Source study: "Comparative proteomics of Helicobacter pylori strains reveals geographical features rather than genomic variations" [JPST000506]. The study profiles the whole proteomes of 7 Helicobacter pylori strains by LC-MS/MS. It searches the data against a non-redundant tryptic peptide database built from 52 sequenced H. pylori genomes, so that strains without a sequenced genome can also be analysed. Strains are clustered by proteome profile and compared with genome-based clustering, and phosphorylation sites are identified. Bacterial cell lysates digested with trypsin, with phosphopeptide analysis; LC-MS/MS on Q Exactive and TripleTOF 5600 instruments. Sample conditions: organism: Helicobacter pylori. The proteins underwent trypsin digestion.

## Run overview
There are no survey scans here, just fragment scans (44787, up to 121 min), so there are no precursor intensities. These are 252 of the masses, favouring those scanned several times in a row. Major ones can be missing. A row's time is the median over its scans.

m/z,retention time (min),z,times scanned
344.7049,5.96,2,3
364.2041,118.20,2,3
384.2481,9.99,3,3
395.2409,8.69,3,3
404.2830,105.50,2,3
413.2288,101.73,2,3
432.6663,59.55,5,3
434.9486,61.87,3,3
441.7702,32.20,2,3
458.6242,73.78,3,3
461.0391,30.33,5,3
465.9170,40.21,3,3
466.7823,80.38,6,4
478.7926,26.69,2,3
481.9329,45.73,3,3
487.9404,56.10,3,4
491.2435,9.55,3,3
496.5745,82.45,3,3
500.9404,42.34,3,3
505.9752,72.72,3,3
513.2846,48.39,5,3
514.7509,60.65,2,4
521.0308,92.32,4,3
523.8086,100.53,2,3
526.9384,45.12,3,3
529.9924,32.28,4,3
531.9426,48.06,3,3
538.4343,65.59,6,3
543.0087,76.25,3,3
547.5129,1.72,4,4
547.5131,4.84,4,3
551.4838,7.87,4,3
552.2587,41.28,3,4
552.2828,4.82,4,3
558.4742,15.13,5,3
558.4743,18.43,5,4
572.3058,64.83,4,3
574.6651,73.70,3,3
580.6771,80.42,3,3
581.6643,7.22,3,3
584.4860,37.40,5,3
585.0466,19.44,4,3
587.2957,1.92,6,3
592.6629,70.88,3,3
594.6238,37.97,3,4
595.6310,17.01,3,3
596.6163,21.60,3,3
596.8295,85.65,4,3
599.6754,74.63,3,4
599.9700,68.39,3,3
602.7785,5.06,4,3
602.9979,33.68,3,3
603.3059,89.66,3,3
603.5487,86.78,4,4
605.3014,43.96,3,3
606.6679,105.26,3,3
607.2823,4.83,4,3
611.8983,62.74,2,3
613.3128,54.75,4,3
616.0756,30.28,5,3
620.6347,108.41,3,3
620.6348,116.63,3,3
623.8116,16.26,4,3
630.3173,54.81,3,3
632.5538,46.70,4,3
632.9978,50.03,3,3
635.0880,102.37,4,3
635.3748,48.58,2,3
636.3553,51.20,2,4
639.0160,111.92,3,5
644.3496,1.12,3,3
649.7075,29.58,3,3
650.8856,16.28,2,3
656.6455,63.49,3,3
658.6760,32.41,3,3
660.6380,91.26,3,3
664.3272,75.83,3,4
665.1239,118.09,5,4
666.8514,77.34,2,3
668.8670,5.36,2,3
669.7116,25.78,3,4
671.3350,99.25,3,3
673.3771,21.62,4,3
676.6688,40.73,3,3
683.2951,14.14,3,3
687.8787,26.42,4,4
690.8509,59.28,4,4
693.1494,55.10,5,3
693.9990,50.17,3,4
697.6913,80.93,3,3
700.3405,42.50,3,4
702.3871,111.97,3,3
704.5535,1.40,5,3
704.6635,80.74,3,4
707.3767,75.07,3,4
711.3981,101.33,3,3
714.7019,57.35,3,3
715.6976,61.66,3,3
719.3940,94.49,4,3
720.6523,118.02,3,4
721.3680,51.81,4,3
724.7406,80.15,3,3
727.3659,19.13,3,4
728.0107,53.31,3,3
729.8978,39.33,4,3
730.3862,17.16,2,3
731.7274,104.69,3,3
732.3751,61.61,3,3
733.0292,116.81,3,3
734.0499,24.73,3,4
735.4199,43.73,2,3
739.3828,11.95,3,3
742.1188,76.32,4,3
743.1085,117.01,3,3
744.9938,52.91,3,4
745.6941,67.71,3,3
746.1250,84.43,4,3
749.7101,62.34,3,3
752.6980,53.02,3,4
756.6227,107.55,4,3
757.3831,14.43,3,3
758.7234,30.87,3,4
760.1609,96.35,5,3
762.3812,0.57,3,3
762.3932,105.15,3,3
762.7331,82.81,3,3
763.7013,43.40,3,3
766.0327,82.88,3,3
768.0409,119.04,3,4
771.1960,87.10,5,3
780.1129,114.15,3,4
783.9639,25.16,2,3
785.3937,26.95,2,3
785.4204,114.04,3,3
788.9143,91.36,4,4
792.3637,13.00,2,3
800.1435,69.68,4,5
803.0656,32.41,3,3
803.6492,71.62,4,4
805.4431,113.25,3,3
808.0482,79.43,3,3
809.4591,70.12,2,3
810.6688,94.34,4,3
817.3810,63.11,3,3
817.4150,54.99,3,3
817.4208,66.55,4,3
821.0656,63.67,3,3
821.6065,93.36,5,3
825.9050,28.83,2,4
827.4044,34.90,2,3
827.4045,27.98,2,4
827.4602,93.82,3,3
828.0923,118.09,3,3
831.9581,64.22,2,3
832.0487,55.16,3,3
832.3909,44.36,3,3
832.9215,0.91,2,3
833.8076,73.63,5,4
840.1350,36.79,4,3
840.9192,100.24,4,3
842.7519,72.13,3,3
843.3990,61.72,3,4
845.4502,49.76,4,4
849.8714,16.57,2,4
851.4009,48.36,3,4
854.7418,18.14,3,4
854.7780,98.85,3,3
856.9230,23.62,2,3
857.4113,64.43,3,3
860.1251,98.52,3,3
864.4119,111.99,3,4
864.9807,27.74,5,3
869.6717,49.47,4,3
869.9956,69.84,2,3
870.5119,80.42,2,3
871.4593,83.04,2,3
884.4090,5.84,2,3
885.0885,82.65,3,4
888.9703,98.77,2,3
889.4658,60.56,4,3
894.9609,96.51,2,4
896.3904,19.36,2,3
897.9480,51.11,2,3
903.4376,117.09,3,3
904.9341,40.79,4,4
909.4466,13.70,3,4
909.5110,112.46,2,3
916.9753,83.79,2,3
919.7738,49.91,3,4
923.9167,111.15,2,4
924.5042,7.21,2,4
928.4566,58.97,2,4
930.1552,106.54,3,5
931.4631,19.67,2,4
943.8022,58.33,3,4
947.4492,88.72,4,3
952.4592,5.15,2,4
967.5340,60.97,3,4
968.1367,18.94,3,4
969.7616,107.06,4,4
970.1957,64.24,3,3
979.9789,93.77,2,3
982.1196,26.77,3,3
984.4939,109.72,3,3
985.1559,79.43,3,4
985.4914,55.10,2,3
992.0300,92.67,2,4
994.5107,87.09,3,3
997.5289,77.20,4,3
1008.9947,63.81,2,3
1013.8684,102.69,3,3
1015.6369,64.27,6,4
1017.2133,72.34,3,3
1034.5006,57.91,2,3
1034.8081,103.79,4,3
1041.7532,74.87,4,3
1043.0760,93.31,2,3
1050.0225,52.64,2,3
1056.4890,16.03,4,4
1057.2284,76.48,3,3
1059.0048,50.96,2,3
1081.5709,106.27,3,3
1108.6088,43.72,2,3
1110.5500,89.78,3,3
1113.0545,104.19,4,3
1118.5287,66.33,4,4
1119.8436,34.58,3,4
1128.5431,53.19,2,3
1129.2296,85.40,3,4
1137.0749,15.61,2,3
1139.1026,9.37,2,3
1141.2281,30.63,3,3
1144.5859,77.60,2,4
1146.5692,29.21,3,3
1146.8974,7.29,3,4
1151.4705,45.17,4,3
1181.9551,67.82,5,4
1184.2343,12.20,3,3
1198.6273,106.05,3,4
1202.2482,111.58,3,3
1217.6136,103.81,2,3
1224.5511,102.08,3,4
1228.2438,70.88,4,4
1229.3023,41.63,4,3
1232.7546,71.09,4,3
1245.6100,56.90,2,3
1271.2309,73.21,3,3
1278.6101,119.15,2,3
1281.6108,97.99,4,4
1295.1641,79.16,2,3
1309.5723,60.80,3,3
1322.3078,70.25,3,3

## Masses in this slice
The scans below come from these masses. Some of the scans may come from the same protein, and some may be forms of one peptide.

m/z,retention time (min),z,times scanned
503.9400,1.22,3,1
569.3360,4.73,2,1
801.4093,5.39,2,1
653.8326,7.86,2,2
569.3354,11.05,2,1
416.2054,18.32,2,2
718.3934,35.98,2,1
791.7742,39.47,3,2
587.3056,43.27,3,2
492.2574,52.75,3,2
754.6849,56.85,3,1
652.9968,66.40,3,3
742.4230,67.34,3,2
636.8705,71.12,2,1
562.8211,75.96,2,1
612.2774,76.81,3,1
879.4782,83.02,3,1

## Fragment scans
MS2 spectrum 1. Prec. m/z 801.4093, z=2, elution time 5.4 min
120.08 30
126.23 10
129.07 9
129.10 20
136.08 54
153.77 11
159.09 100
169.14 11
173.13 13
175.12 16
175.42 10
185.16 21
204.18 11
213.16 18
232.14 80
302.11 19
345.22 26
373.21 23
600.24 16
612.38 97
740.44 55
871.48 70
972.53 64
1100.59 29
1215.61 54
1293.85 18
Putative peptide: ISWDQTMQGPILGR
Posterior probability: 0.99
Protein: Tetratricopeptide repeat protein (HPATCC43504_00052, A0AAD1D9I2)
Peak assignments: {"imm W": 159.09, "y(6)": 612.38, "y(2)": 232.14, "y(8)": 871.48, "y(9)": 972.53, "y(7)": 740.44, "y(11)": 1215.61, "y(10)": 1100.59, "y(3)": 345.22, "WD internal": 302.11, "y(1)": 175.12, "a(2)": 173.13}

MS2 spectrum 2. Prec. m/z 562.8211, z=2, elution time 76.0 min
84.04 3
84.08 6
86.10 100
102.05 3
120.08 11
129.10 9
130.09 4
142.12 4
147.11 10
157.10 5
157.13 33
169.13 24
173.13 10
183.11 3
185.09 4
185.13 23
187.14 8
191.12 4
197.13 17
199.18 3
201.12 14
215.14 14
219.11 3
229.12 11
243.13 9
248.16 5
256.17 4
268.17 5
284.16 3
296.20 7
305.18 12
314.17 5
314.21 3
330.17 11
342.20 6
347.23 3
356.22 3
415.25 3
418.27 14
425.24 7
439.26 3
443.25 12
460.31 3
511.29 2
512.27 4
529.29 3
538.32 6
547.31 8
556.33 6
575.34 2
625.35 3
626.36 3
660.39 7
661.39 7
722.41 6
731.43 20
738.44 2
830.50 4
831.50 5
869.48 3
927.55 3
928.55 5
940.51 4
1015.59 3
Putative peptide: ALAFFDLSLK
Posterior probability: 0.99
Protein: Tetratricopeptide repeat protein (HPATCC43504_00052, A0AAD1D9I2)
Peak assignments: {"imm L/I": 86.10, "a(2)": 157.13, "b(2)": 185.13, "imm F": 120.08, "y(1)": 147.11, "y(1)-H2O": 129.10, "imm K-NH3": 84.08, "y(6)": 722.41, "b(3)": 256.17, "y(1)-NH3": 130.09, "y(8)": 940.51, "y(3)": 347.23, "y(7)": 869.48, "y(4)": 460.31, "y(5)": 575.34}
Probably mixed in: ITVELISPVALELGTK, charge 3, m/z 561.67; its peaks: b(2) 215.14, y(2) 248.16, y(3) 305.18, b(3) 314.21, y(4) 418.27, b(4) 443.25, y(5) 547.31, b(5) 556.33, y(6) 660.39, y(7) 731.43, y(8) 830.50, y(9) 927.55

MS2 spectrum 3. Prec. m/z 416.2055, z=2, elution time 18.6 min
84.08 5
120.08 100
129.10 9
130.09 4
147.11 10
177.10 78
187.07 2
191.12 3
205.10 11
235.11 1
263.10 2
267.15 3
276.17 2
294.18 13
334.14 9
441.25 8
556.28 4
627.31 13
Putative peptide: GFADFFK
Posterior probability: 0.99
Protein: Acetyl-coenzyme A carboxylase carboxyl transferase subunit beta (accD, O25604)
Peak assignments: {"imm F": 120.08, "a(2)": 177.10, "y(5)": 627.31, "y(2)": 294.18, "b(2)": 205.10, "y(1)": 147.11, "FAD internal": 334.14, "y(1)-H2O": 129.10, "y(3)": 441.25, "imm K-NH3": 84.08, "y(1)-NH3": 130.09, "y(4)": 556.28, "y(2)-H2O": 276.17, "DF internal": 263.10, "AD internal": 187.07, "DF-CO internal": 235.11}

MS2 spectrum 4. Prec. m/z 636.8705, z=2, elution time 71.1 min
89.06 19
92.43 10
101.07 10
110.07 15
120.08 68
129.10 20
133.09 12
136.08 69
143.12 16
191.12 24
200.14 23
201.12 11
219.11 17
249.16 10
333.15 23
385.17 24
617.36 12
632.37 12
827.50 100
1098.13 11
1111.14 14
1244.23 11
Putative peptide: AFNLPLSLIER
Posterior probability: 0.90
Protein: Endoribonuclease YbeY (ybeY, O25775)
Peak assignments: {"y(7)": 827.50, "imm F": 120.08, "a(2)": 191.12, "b(3)": 333.15, "b(2)": 219.11, "y(5)": 617.36, "LS internal": 201.12}

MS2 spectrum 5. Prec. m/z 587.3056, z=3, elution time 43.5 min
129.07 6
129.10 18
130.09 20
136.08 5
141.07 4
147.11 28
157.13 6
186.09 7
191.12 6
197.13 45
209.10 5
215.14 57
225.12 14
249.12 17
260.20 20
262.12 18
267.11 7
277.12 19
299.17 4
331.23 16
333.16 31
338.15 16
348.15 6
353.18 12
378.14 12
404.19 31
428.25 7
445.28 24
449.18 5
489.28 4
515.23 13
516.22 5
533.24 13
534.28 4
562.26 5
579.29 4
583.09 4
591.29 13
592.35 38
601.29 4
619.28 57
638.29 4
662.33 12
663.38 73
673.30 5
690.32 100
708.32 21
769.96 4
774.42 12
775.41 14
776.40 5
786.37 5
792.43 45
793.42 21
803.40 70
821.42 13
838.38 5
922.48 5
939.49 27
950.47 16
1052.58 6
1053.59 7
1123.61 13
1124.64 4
Putative peptide: ELQEHALFEAFNAIK
Posterior probability: 0.99
Protein: Glycine--tRNA ligase beta subunit (glyS, Q9ZKM9)
Peak assignments: {"b(6)-H2O": 690.32, "y(6)": 663.38, "b(7)-H2O": 803.40, "a(2)": 215.14, "b(5)-H2O": 619.28, "y(7)": 792.43, "y(5)": 592.35, "AFNA internal": 404.19, "AFN internal": 333.16, "y(1)": 147.11, "y(8)": 939.49, "y(4)": 445.28, "a(7)": 793.42, "y(1)-NH3": 130.09, "y(2)": 260.20, "FE internal": 277.12, "y(1)-H2O": 129.10, "FN internal": 262.12, "FE-CO internal": 249.12, "b(8)-H2O": 950.47, "EHA internal": 338.15, "y(3)": 331.23, "b(2)-H2O": 225.12, "b(7)": 821.42, "y(10)": 1123.61, "b(3)-H2O": 353.18, "y(7)-H2O": 774.42, "EH internal": 267.11, "NA internal": 186.09, "y(9) M+1": 1053.59, "y(4)-NH3": 428.25, "FEA internal": 348.15, "y(9)": 1052.58, "HA internal": 209.10, "NAI internal": 299.17}

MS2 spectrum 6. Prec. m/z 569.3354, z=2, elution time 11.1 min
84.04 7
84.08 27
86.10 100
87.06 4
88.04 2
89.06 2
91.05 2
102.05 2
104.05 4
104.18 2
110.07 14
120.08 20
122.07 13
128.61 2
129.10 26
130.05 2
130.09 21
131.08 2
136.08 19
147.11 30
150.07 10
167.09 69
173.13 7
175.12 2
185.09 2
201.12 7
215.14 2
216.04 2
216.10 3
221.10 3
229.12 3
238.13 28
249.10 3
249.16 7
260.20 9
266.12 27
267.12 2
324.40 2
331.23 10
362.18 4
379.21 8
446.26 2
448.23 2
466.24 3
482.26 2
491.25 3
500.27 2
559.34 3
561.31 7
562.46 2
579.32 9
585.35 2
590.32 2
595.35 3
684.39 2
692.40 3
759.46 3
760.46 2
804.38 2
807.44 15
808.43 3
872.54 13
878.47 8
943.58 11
Putative peptide: [Carbamidomethyl]-HALSLLDALK
Posterior probability: 0.35
Other contenders: [Carbamidomethyl]-HAISLLDALK, 0.35; H[Carbamidomethyl]ALSLLDALK, 0.20
Protein: Ribosomal silencing factor RsfS (rsfS, A0A086RX22)
Peak assignments under the best match: {"imm L/I": 86.10, "a(1)": 167.09, "y(1)": 147.11, "a(2)": 238.13, "b(2)": 266.12, "imm K-NH3": 84.08, "y(1)-H2O": 129.10, "y(1)-NH3": 130.09, "b(7)": 807.44, "imm H": 110.07, "y(8)": 872.54, "y(9)": 943.58, "y(3)": 331.23, "b(5)": 579.32, "y(2)": 260.20, "b(8)": 878.47, "b(3)": 379.21, "LS-CO internal": 173.13, "LS internal": 201.12, "b(5)-H2O": 561.31, "b(4)": 466.24, "y(7)": 759.46, "y(5)": 559.34, "LD internal": 229.12, "b(6)": 692.40, "b(4)-H2O": 448.23, "imm D": 88.04, "y(4)": 446.26}

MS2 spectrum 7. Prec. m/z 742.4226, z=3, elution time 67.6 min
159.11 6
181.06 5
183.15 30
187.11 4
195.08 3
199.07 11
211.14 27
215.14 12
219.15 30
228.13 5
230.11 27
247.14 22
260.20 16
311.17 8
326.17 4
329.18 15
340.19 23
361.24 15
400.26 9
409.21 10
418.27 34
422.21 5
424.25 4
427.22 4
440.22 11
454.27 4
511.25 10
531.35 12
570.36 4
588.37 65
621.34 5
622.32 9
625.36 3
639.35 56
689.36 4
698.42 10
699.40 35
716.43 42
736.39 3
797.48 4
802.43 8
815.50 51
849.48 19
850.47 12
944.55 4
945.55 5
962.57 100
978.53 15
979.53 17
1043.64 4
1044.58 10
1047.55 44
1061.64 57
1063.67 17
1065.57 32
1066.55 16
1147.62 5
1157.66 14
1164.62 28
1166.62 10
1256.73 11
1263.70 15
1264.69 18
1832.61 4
Putative peptide: KPLDNAPLESVVFVQGLGTLK
Posterior probability: 0.99
Protein: Glycine--tRNA ligase beta subunit (glyS, Q9ZKM9)
Peak assignments: {"y(9)": 962.57, "y(6)": 588.37, "y(10)": 1061.64, "b(6)": 639.35, "y(8)": 815.50, "b(10)-H2O": 1047.55, "y(7)": 716.43, "y(7)-NH3": 699.40, "y(4)": 418.27, "b(10)": 1065.57, "VF-CO internal": 219.15, "PL-CO internal": 183.15, "b(11)": 1164.62, "PL internal": 211.14, "PLE internal": 340.19, "VF internal": 247.14, "b(8)": 849.48, "b(12) M+1": 1264.69, "b(9) M+1": 979.53, "y(2)": 260.20, "b(12)": 1263.70, "b(9)": 978.53, "y(3)": 361.24, "TL internal": 215.14, "y(5)": 531.35, "PLDN internal": 440.22, "PLDNA internal": 511.25, "y(7)-H2O": 698.42, "y(4)-H2O": 400.26, "b(6)-NH3": 622.32, "b(6)-H2O++": 311.17, "SV-CO internal": 159.11, "b(6)-H2O": 621.34, "VQ internal": 228.13, "y(9)-NH3": 945.55, "y(6)-H2O": 570.36, "b(4)": 454.27, "SV internal": 187.11, "y(9)-H2O": 944.55, "PLD internal": 326.17, "y(8)-H2O": 797.48, "PLES internal": 427.22, "PLESVV internal": 625.36}
Probably mixed in: TQVLEILHEYLK, charge 2, m/z 743.42; its peaks: b(2) 230.11, b(3) 329.18, y(5) 689.36, y(9) 1157.66, y(10) 1256.73

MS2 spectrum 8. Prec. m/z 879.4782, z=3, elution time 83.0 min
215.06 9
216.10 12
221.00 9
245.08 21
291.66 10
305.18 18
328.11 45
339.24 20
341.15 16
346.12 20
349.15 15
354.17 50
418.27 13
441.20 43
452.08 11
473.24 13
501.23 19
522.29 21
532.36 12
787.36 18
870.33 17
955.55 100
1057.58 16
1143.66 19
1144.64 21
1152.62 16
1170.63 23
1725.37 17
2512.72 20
Putative peptide: EDTLLANSFYPIKPTINPVFLDK via the M+1 peak
Posterior probability: 0.60
Other contenders: none of these, 0.40
Protein: Tetratricopeptide repeat protein (HPATCC43504_00052, A0AAD1D9I2), if the peptide is right
Peak assignments: {"b(3)-H2O": 328.11, "b(4)-H2O": 441.20, "b(2)": 245.08, "y(4)": 522.29, "b(3)": 346.12, "PIK internal": 339.24, "y(10)": 1143.66, "b(19)++": 1057.58, "NSF internal": 349.15}

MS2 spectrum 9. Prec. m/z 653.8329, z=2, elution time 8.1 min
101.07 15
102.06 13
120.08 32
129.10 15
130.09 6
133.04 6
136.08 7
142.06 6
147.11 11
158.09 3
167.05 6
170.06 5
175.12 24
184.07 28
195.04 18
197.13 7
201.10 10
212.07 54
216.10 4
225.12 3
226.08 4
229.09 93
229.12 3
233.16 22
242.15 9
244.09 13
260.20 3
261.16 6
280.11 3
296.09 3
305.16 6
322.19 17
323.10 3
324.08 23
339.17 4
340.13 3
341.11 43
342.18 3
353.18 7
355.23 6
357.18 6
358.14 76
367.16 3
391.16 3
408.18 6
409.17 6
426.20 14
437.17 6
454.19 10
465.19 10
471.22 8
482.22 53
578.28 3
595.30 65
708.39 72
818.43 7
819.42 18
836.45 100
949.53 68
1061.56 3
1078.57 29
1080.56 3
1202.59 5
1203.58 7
Putative peptide: NNELQLLC[Carbamidomethyl]FR
Posterior probability: 0.99
Protein: Chemotaxis protein CheV1 (cheV1, O24864)
Peak assignments: {"y(6)": 836.45, "b(2)": 229.09, "b(3)": 358.14, "y(5)": 708.39, "y(7)": 949.53, "y(4)": 595.30, "b(2)-NH3": 212.07, "y(3)": 482.22, "b(3)-NH3": 341.11, "imm F": 120.08, "y(8)": 1078.57, "y(1)": 175.12, "y(6)-NH3": 819.42, "y(2)": 322.19, "imm Q": 101.07, "NE internal": 244.09, "imm E": 102.06, "a(2)": 201.10, "y(3)-NH3": 465.19, "b(4)-NH3": 454.19, "LQ internal": 242.15, "b(4)": 471.22, "y(2)-NH3": 305.16, "imm C(cam)": 133.04, "LQL internal": 355.23, "NEL internal": 357.18, "NE-CO internal": 216.10, "NE-H2O internal": 226.08, "NEL-H2O internal": 339.17, "y(1)-NH3": 158.09, "b(3)-H2O": 340.13, "y(4)-NH3": 578.28}

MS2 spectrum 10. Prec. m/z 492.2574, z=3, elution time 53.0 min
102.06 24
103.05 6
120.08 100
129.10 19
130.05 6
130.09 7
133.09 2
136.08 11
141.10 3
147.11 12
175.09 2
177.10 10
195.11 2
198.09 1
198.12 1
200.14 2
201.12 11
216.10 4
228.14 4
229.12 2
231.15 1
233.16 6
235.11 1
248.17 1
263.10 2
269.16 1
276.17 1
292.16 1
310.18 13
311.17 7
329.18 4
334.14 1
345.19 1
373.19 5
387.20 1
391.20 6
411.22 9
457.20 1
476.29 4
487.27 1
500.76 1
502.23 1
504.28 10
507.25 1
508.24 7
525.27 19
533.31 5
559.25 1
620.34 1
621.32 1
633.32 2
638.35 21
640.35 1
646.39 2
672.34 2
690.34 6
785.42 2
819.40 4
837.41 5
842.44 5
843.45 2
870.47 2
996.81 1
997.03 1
Putative peptide: KFDLEGFLNTYK
Posterior probability: 0.99
Protein: Ribosomal silencing factor RsfS (rsfS, A0A086RX22)
Peak assignments: {"imm F": 120.08, "imm E": 102.06, "y(5)": 638.35, "y(1)-H2O": 129.10, "y(4)": 525.27, "y(2)": 310.18, "y(1)": 147.11, "DL-CO internal": 201.12, "imm Y": 136.08, "b(4)": 504.28, "y(3)": 411.22, "LNT-H2O internal": 311.17, "y(4)-NH3": 508.24, "y(1)-NH3": 130.09, "b(6)": 690.34, "b(3)": 391.20, "y(7)": 842.44, "b(7)": 837.41, "b(3)-H2O": 373.19, "LN internal": 228.14, "NT internal": 216.10, "a(4)": 476.29, "LNT internal": 329.18, "b(7)-H2O": 819.40, "b(6)-H2O": 672.34, "FD internal": 263.10, "b(5)": 633.32, "y(6)": 785.42, "DL internal": 229.12, "LN-CO internal": 200.14, "NT-H2O internal": 198.09, "FD-CO internal": 235.11, "y(4)-H2O": 507.25, "a(2)": 248.17, "EGF internal": 334.14, "y(5)-H2O": 620.34, "b(2)": 276.17, "y(5)-NH3": 621.32, "y(2)-H2O": 292.16}

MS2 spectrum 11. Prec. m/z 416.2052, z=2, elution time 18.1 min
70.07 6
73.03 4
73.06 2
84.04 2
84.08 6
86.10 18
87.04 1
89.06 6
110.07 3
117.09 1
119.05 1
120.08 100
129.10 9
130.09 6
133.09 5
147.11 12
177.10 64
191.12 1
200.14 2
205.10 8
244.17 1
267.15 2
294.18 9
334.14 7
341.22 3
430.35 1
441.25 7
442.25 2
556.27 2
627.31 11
Same precursor as scan 3. The peaks in common include that scan's b(2), y(1), y(2), y(3), y(4) and y(5).
Putative peptide: GFADFFK
Posterior probability: 0.99
Protein: Acetyl-coenzyme A carboxylase carboxyl transferase subunit beta (accD, O25604)
Peak assignments: {"imm F": 120.08, "a(2)": 177.10, "y(1)": 147.11, "y(5)": 627.31, "y(2)": 294.18, "y(1)-H2O": 129.10, "b(2)": 205.10, "FAD internal": 334.14, "y(3)": 441.25, "imm K-NH3": 84.08, "y(1)-NH3": 130.09, "y(4)": 556.27}

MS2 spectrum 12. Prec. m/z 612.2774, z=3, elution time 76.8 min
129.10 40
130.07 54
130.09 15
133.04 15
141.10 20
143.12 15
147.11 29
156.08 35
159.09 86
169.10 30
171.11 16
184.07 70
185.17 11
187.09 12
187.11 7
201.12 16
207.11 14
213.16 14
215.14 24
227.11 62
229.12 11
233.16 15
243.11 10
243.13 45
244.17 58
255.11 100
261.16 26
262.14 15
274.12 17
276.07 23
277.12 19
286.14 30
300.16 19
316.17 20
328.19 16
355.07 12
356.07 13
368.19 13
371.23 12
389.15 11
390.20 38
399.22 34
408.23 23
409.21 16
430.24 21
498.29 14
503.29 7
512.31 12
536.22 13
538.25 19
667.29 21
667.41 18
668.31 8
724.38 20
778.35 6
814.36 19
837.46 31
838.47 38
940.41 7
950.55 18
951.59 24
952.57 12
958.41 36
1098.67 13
Putative peptide: IEFLC[Carbamidomethyl]DVGSFEEFDK
Posterior probability: 0.99
Protein: Acetyl-coenzyme A carboxylase carboxyl transferase subunit beta (accD, O25604)
Peak assignments: {"b(2)": 243.13, "y(1)-H2O": 129.10, "b(3)": 390.20, "y(8)": 958.41, "y(1)": 147.11, "a(2)": 215.14, "y(5)": 667.29, "y(4)": 538.25, "y(6)": 814.36, "y(3)": 409.21, "y(2)": 262.14, "y(1)-NH3": 130.09, "imm C(cam)": 133.04, "b(4)": 503.29, "y(8)-H2O": 940.41, "b(6)": 778.35}

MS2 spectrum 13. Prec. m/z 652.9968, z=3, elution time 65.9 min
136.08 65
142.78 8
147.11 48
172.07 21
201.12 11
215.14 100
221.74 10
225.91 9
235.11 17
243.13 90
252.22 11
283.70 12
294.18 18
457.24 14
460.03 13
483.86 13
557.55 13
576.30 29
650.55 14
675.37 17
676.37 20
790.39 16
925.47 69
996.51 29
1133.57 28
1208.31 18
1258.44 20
Putative peptide: IEAYFSLHAPLEEYFK
Posterior probability: 0.90
Protein: a variant or close relative of Glycine--tRNA ligase beta subunit (glyS, Q9ZKM9)
Peak assignments: {"a(2)": 215.14, "b(2)": 243.13, "y(7)": 925.47, "imm Y": 136.08, "y(1)": 147.11, "y(8)": 996.51, "y(9)": 1133.57, "y(2)": 294.18, "AY internal": 235.11, "y(3)": 457.24, "SL internal": 201.12}

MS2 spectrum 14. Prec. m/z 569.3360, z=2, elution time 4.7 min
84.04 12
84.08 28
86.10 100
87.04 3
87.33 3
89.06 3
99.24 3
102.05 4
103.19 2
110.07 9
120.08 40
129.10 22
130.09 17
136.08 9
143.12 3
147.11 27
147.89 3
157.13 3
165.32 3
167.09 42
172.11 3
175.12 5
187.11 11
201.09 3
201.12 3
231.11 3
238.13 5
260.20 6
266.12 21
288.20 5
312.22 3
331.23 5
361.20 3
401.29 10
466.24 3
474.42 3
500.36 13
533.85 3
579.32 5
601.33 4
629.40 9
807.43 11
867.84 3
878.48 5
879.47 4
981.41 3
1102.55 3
Putative peptide: [Carbamidomethyl]-HALSLLDALK
Posterior probability: 0.30
Other contenders: [Carbamidomethyl]-HAISLLDALK, 0.30; H[Carbamidomethyl]ALSLLDALK, 0.10; none of these, 0.30
Protein: Ribosomal silencing factor RsfS (rsfS, A0A086RX22), if the peptide is right
Peak assignments under the best match: {"imm L/I": 86.10, "a(1)": 167.09, "imm K-NH3": 84.08, "y(1)": 147.11, "y(1)-H2O": 129.10, "b(2)": 266.12, "y(1)-NH3": 130.09, "b(7)": 807.43, "imm H": 110.07, "y(2)": 260.20, "b(8)": 878.48, "b(5)": 579.32, "y(3)": 331.23, "a(2)": 238.13, "LS internal": 201.12, "b(3)-H2O": 361.20, "b(4)": 466.24}

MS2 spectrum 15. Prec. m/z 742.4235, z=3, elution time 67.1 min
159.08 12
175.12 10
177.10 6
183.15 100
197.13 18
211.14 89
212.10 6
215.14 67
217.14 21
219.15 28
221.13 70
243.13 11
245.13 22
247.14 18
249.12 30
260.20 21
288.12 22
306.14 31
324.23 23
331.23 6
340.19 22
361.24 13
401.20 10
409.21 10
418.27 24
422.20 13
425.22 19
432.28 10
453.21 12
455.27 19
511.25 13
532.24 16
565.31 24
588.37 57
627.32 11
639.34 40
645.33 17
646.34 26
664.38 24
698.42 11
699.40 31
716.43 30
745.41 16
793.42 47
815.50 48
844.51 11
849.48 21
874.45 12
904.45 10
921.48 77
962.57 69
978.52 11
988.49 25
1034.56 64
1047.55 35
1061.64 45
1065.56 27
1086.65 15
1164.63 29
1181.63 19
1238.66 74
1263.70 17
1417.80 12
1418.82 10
Same precursor as scan 7. Recurring here: that scan's y(2), y(3), y(4), y(6), y(7), y(8), y(9) and y(10).
Putative peptide: KPLDNAPLESVVFVQGLGTLK
Posterior probability: 0.99
Protein: Glycine--tRNA ligase beta subunit (glyS, Q9ZKM9)
Peak assignments: {"y(9)": 962.57, "y(6)": 588.37, "y(8)": 815.50, "y(10)": 1061.64, "b(6)": 639.34, "b(10)-H2O": 1047.55, "y(7)-NH3": 699.40, "y(7)": 716.43, "b(11)": 1164.63, "b(10)": 1065.56, "y(4)": 418.27, "PLE internal": 340.19, "b(8)": 849.48, "y(2)": 260.20, "b(12)": 1263.70, "y(3)": 361.24, "PLDNA internal": 511.25, "b(9)": 978.52, "y(7)-H2O": 698.42}

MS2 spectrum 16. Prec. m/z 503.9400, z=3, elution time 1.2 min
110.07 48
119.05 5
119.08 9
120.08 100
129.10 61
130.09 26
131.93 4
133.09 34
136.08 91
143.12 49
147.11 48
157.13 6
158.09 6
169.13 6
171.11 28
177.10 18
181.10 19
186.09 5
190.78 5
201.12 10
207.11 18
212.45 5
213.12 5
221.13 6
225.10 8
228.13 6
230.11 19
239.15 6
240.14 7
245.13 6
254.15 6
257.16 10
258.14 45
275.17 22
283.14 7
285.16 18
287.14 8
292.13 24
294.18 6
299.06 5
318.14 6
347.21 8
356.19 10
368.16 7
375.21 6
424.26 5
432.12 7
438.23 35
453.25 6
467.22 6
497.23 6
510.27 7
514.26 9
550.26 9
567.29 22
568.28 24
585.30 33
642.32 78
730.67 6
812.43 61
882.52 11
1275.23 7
Putative peptide: TQGLNALGLGFYQK
Posterior probability: 0.99
Protein: Glycine--tRNA ligase beta subunit (glyS, Q9ZKM9)
Peak assignments: {"imm F": 120.08, "imm Y": 136.08, "y(5)": 642.32, "y(7)": 812.43, "y(1)-H2O": 129.10, "GL-CO internal": 143.12, "y(1)": 147.11, "y(2)-NH3": 258.14, "y(3)": 438.23, "b(6)": 585.30, "GL internal": 171.11, "y(1)-NH3": 130.09, "YQ internal": 292.13, "b(6)-NH3": 568.28, "y(2)": 275.17, "b(6)-H2O": 567.29, "b(2)": 230.11, "GLN internal": 285.16, "y(2)-H2O": 257.16, "GLNA internal": 356.19, "b(5)": 514.26, "b(3)": 287.14, "GFY internal": 368.16, "b(5)-NH3": 497.23, "QG-CO internal": 158.09, "LN internal": 228.13, "QG internal": 186.09}

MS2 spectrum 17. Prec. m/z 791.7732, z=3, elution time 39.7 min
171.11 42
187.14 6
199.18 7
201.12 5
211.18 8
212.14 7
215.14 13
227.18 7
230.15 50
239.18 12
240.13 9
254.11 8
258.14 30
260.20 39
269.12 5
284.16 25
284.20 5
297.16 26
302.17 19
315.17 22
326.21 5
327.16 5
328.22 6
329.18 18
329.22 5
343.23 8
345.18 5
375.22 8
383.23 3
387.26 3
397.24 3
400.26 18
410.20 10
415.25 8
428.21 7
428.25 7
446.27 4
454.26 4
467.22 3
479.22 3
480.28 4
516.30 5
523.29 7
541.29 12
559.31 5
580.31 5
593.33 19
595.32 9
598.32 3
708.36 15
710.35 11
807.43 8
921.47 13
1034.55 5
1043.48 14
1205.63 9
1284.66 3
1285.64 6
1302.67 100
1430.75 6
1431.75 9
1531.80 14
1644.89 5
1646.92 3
Putative peptide: AVSGISTIITKPGNINVDFADLK
Posterior probability: 0.99
Protein: Cell division protein FtsZ (ftsZ, A0A1Q2RL55)
Peak assignments: {"y(12)": 1302.67, "a(3)": 230.15, "b(2)": 171.11, "y(2)": 260.20, "b(3)": 258.14, "b(4)-H2O": 297.16, "IST-H2O internal": 284.16, "b(4)": 315.17, "y(5)": 593.33, "IST internal": 302.17, "a(5)": 400.26, "y(6)": 708.36, "y(14)": 1531.80, "y(8)": 921.47, "TI internal": 215.14, "PGNINV internal": 595.32, "y(11)": 1205.63, "b(3)-H2O": 240.13, "y(13) M+1": 1431.75, "y(3)": 375.22, "ISTI internal": 415.25, "y(7)": 807.43, "ITK internal": 343.23, "II internal": 227.18, "b(5)": 428.25, "II-CO internal": 199.18, "TII internal": 328.22, "y(13)": 1430.75, "TI-CO internal": 187.14, "y(12)-NH3": 1285.64, "y(15)": 1644.89, "SGIS internal": 345.18, "IS internal": 201.12, "PGN internal": 269.12, "y(9)": 1034.55, "y(4)": 446.27, "b(7)-H2O": 598.32, "y(12)-H2O": 1284.66}

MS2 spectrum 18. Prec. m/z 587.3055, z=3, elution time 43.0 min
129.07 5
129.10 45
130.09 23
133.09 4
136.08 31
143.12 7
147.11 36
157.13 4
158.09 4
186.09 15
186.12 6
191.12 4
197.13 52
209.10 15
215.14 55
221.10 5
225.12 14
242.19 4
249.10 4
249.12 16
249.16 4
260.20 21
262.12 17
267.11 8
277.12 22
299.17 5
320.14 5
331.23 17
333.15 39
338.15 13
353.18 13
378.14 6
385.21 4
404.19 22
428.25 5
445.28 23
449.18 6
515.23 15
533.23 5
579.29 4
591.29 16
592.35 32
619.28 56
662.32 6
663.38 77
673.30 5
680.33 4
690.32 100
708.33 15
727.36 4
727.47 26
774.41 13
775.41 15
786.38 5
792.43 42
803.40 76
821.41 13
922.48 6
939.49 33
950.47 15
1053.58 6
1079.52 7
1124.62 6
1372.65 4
The same precursor as scan 5. Shared peaks include that scan's y(1), y(2), y(3), y(4), y(5), y(6), y(7) and y(8).
Putative peptide: ELQEHALFEAFNAIK
Posterior probability: 0.99
Protein: Glycine--tRNA ligase beta subunit (glyS, Q9ZKM9)
Peak assignments: {"b(6)-H2O": 690.32, "y(6)": 663.38, "b(7)-H2O": 803.40, "b(5)-H2O": 619.28, "a(2)": 215.14, "y(1)-H2O": 129.10, "y(7)": 792.43, "AFN internal": 333.15, "y(1)": 147.11, "y(8)": 939.49, "y(5)": 592.35, "y(1)-NH3": 130.09, "y(4)": 445.28, "AFNA internal": 404.19, "FE internal": 277.12, "y(2)": 260.20, "FN internal": 262.12, "y(3)": 331.23, "FE-CO internal": 249.12, "b(6)": 708.33, "NA internal": 186.09, "b(8)-H2O": 950.47, "HA internal": 209.10, "b(2)-H2O": 225.12, "b(3)-H2O": 353.18, "EHA internal": 338.15, "y(7)-H2O": 774.41, "b(7)": 821.41, "EH internal": 267.11, "b(9)-H2O": 1079.52, "y(4)-NH3": 428.25, "NAI internal": 299.17, "EHA-H2O internal": 320.14, "y(2)-H2O": 242.19, "NA-CO internal": 158.09, "EH-H2O internal": 249.10}

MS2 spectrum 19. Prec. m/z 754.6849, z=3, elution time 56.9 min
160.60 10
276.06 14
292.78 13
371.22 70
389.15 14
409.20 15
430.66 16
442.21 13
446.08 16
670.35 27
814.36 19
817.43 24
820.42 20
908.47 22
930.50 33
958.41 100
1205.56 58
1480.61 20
Against scan 12, this peptide measures about 427.22 Da heavier. Shared peaks include that scan's y(3), y(6) and y(8). Moved by the same mass: that scan's b(2) to 670.35 (b(6) here), b(3) to 817.43 (b(7) here), b(4) to 930.50 (b(8) here), b(6) to 1205.56 (b(10) here).
Putative peptide: AAERIEFLC[Carbamidomethyl]DVGSFEEFDK
Posterior probability: 0.90
Protein: Acetyl-coenzyme A carboxylase carboxyl transferase subunit beta (accD, O25604)
Peak assignments: {"y(8)": 958.41, "b(10)": 1205.56, "b(8)": 930.50, "b(6)": 670.35, "b(7)": 817.43, "y(6)": 814.36, "y(3)": 409.20, "C[Carbamidomethyl]D internal": 276.06, "LC[Carbamidomethyl]D internal": 389.15}

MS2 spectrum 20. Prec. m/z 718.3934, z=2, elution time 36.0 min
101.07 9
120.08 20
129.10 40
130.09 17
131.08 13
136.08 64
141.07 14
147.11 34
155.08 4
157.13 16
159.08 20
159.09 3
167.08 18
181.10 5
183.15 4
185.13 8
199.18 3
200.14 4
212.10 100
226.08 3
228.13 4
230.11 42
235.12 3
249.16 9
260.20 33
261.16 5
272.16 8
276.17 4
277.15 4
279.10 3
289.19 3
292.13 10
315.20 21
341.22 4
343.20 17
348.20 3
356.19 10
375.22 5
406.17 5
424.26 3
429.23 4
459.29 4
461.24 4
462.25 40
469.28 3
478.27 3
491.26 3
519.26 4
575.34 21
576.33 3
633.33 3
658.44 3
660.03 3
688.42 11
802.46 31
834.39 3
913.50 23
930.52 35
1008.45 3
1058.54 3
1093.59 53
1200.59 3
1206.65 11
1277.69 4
Putative peptide: ASALYQNLISDLK
Posterior probability: 0.99
Protein: Tetratricopeptide repeat protein (HPATCC43504_00052, A0AAD1D9I2)
Peak assignments: {"b(3)-H2O": 212.10, "imm Y": 136.08, "y(9)": 1093.59, "b(3)": 230.11, "y(4)": 462.25, "y(1)-H2O": 129.10, "y(8)": 930.52, "y(1)": 147.11, "y(2)": 260.20, "y(7)": 802.46, "y(8)-NH3": 913.50, "a(4)": 315.20, "y(5)": 575.34, "b(2)": 159.08, "b(4)": 343.20, "y(1)-NH3": 130.09, "AL-CO internal": 157.13, "b(2)-H2O": 141.07, "a(2)": 131.08, "y(6)": 688.42, "y(10)": 1206.65, "QNL internal": 356.19, "YQ internal": 292.13, "LY-CO internal": 249.16, "imm Q": 101.07, "AL internal": 185.13, "SAL internal": 272.16, "YQN internal": 406.17, "y(3)": 375.22, "NL-CO internal": 200.14, "LY internal": 277.15, "NLI internal": 341.22, "NL internal": 228.13, "LISD internal": 429.23, "LYQN internal": 519.26, "QNLI internal": 469.28}

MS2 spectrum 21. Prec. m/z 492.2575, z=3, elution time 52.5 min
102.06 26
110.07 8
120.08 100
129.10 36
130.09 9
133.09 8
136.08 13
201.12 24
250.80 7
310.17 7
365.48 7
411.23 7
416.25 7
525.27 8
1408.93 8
Same precursor as scan 10. Recurring here: scan 10's y(2), y(3) and y(4).
Putative peptide: KFDLEGFLNTYK
Posterior probability: 0.90
Protein: Ribosomal silencing factor RsfS (rsfS, A0A086RX22)
Peak assignments: {"imm F": 120.08, "y(1)-H2O": 129.10, "imm E": 102.06, "imm Y": 136.08, "y(1)-NH3": 130.09, "y(4)": 525.27, "y(2)": 310.17, "y(3)": 411.23}

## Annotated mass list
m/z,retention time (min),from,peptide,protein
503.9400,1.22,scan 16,TQGLNALGLGFYQK,glyS
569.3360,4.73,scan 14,[Carbamidomethyl]-HALSLLDALK (only a guess),"rsfS, if the peptide is right"
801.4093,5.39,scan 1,ISWDQTMQGPILGR,Tetratricopeptide repeat protein (A0AAD1D9I2)
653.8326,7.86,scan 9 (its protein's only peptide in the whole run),NNELQLLC[Carbamidomethyl]FR,cheV1 (rests on one peptide)
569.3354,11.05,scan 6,[Carbamidomethyl]-HALSLLDALK (site uncertain),rsfS
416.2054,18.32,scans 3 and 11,GFADFFK,accD
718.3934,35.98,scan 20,ASALYQNLISDLK,Tetratricopeptide repeat protein (A0AAD1D9I2)
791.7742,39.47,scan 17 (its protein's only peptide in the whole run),AVSGISTIITKPGNINVDFADLK,ftsZ (rests on one peptide)
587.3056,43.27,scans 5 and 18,ELQEHALFEAFNAIK,glyS
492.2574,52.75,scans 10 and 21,KFDLEGFLNTYK,rsfS
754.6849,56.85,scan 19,AAERIEFLC[Carbamidomethyl]DVGSFEEFDK,accD
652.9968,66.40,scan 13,IEAYFSLHAPLEEYFK,a variant or close relative of glyS
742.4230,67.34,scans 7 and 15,KPLDNAPLESVVFVQGLGTLK,glyS
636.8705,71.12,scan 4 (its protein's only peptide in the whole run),AFNLPLSLIER,ybeY (rests on one peptide)
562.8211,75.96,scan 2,ALAFFDLSLK,Tetratricopeptide repeat protein (A0AAD1D9I2)
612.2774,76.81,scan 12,IEFLC[Carbamidomethyl]DVGSFEEFDK,accD
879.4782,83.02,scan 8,EDTLLANSFYPIKPTINPVFLDK via the M+1 peak (uncertain),"Tetratricopeptide repeat protein (A0AAD1D9I2), if the peptide is right"

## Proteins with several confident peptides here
- Scans 1, 2 and 20: 3 peptides of Tetratricopeptide repeat protein (HPATCC43504_00052, A0AAD1D9I2). These scans cover residues 487-496, 669-682 and 735-747 of its 844 residues. Scan 8 may belong here too.
- Scans 3, 11, 12 and 19: 3 peptides of Acetyl-coenzyme A carboxylase carboxyl transferase subunit beta (accD, O25604). These scans cover residues 2-8 and 61-79 of its 289 residues.
- Scans 5, 7, 13, 15, 16 and 18: 4 peptides of Glycine--tRNA ligase beta subunit (glyS, Q9ZKM9) or of its close relatives.
- Scans 6, 10 and 21: 2 peptides of Ribosomal silencing factor RsfS (rsfS, A0A086RX22). These scans cover residues 45-54 and 94-105 of its 113 residues. Scan 14 may belong here too.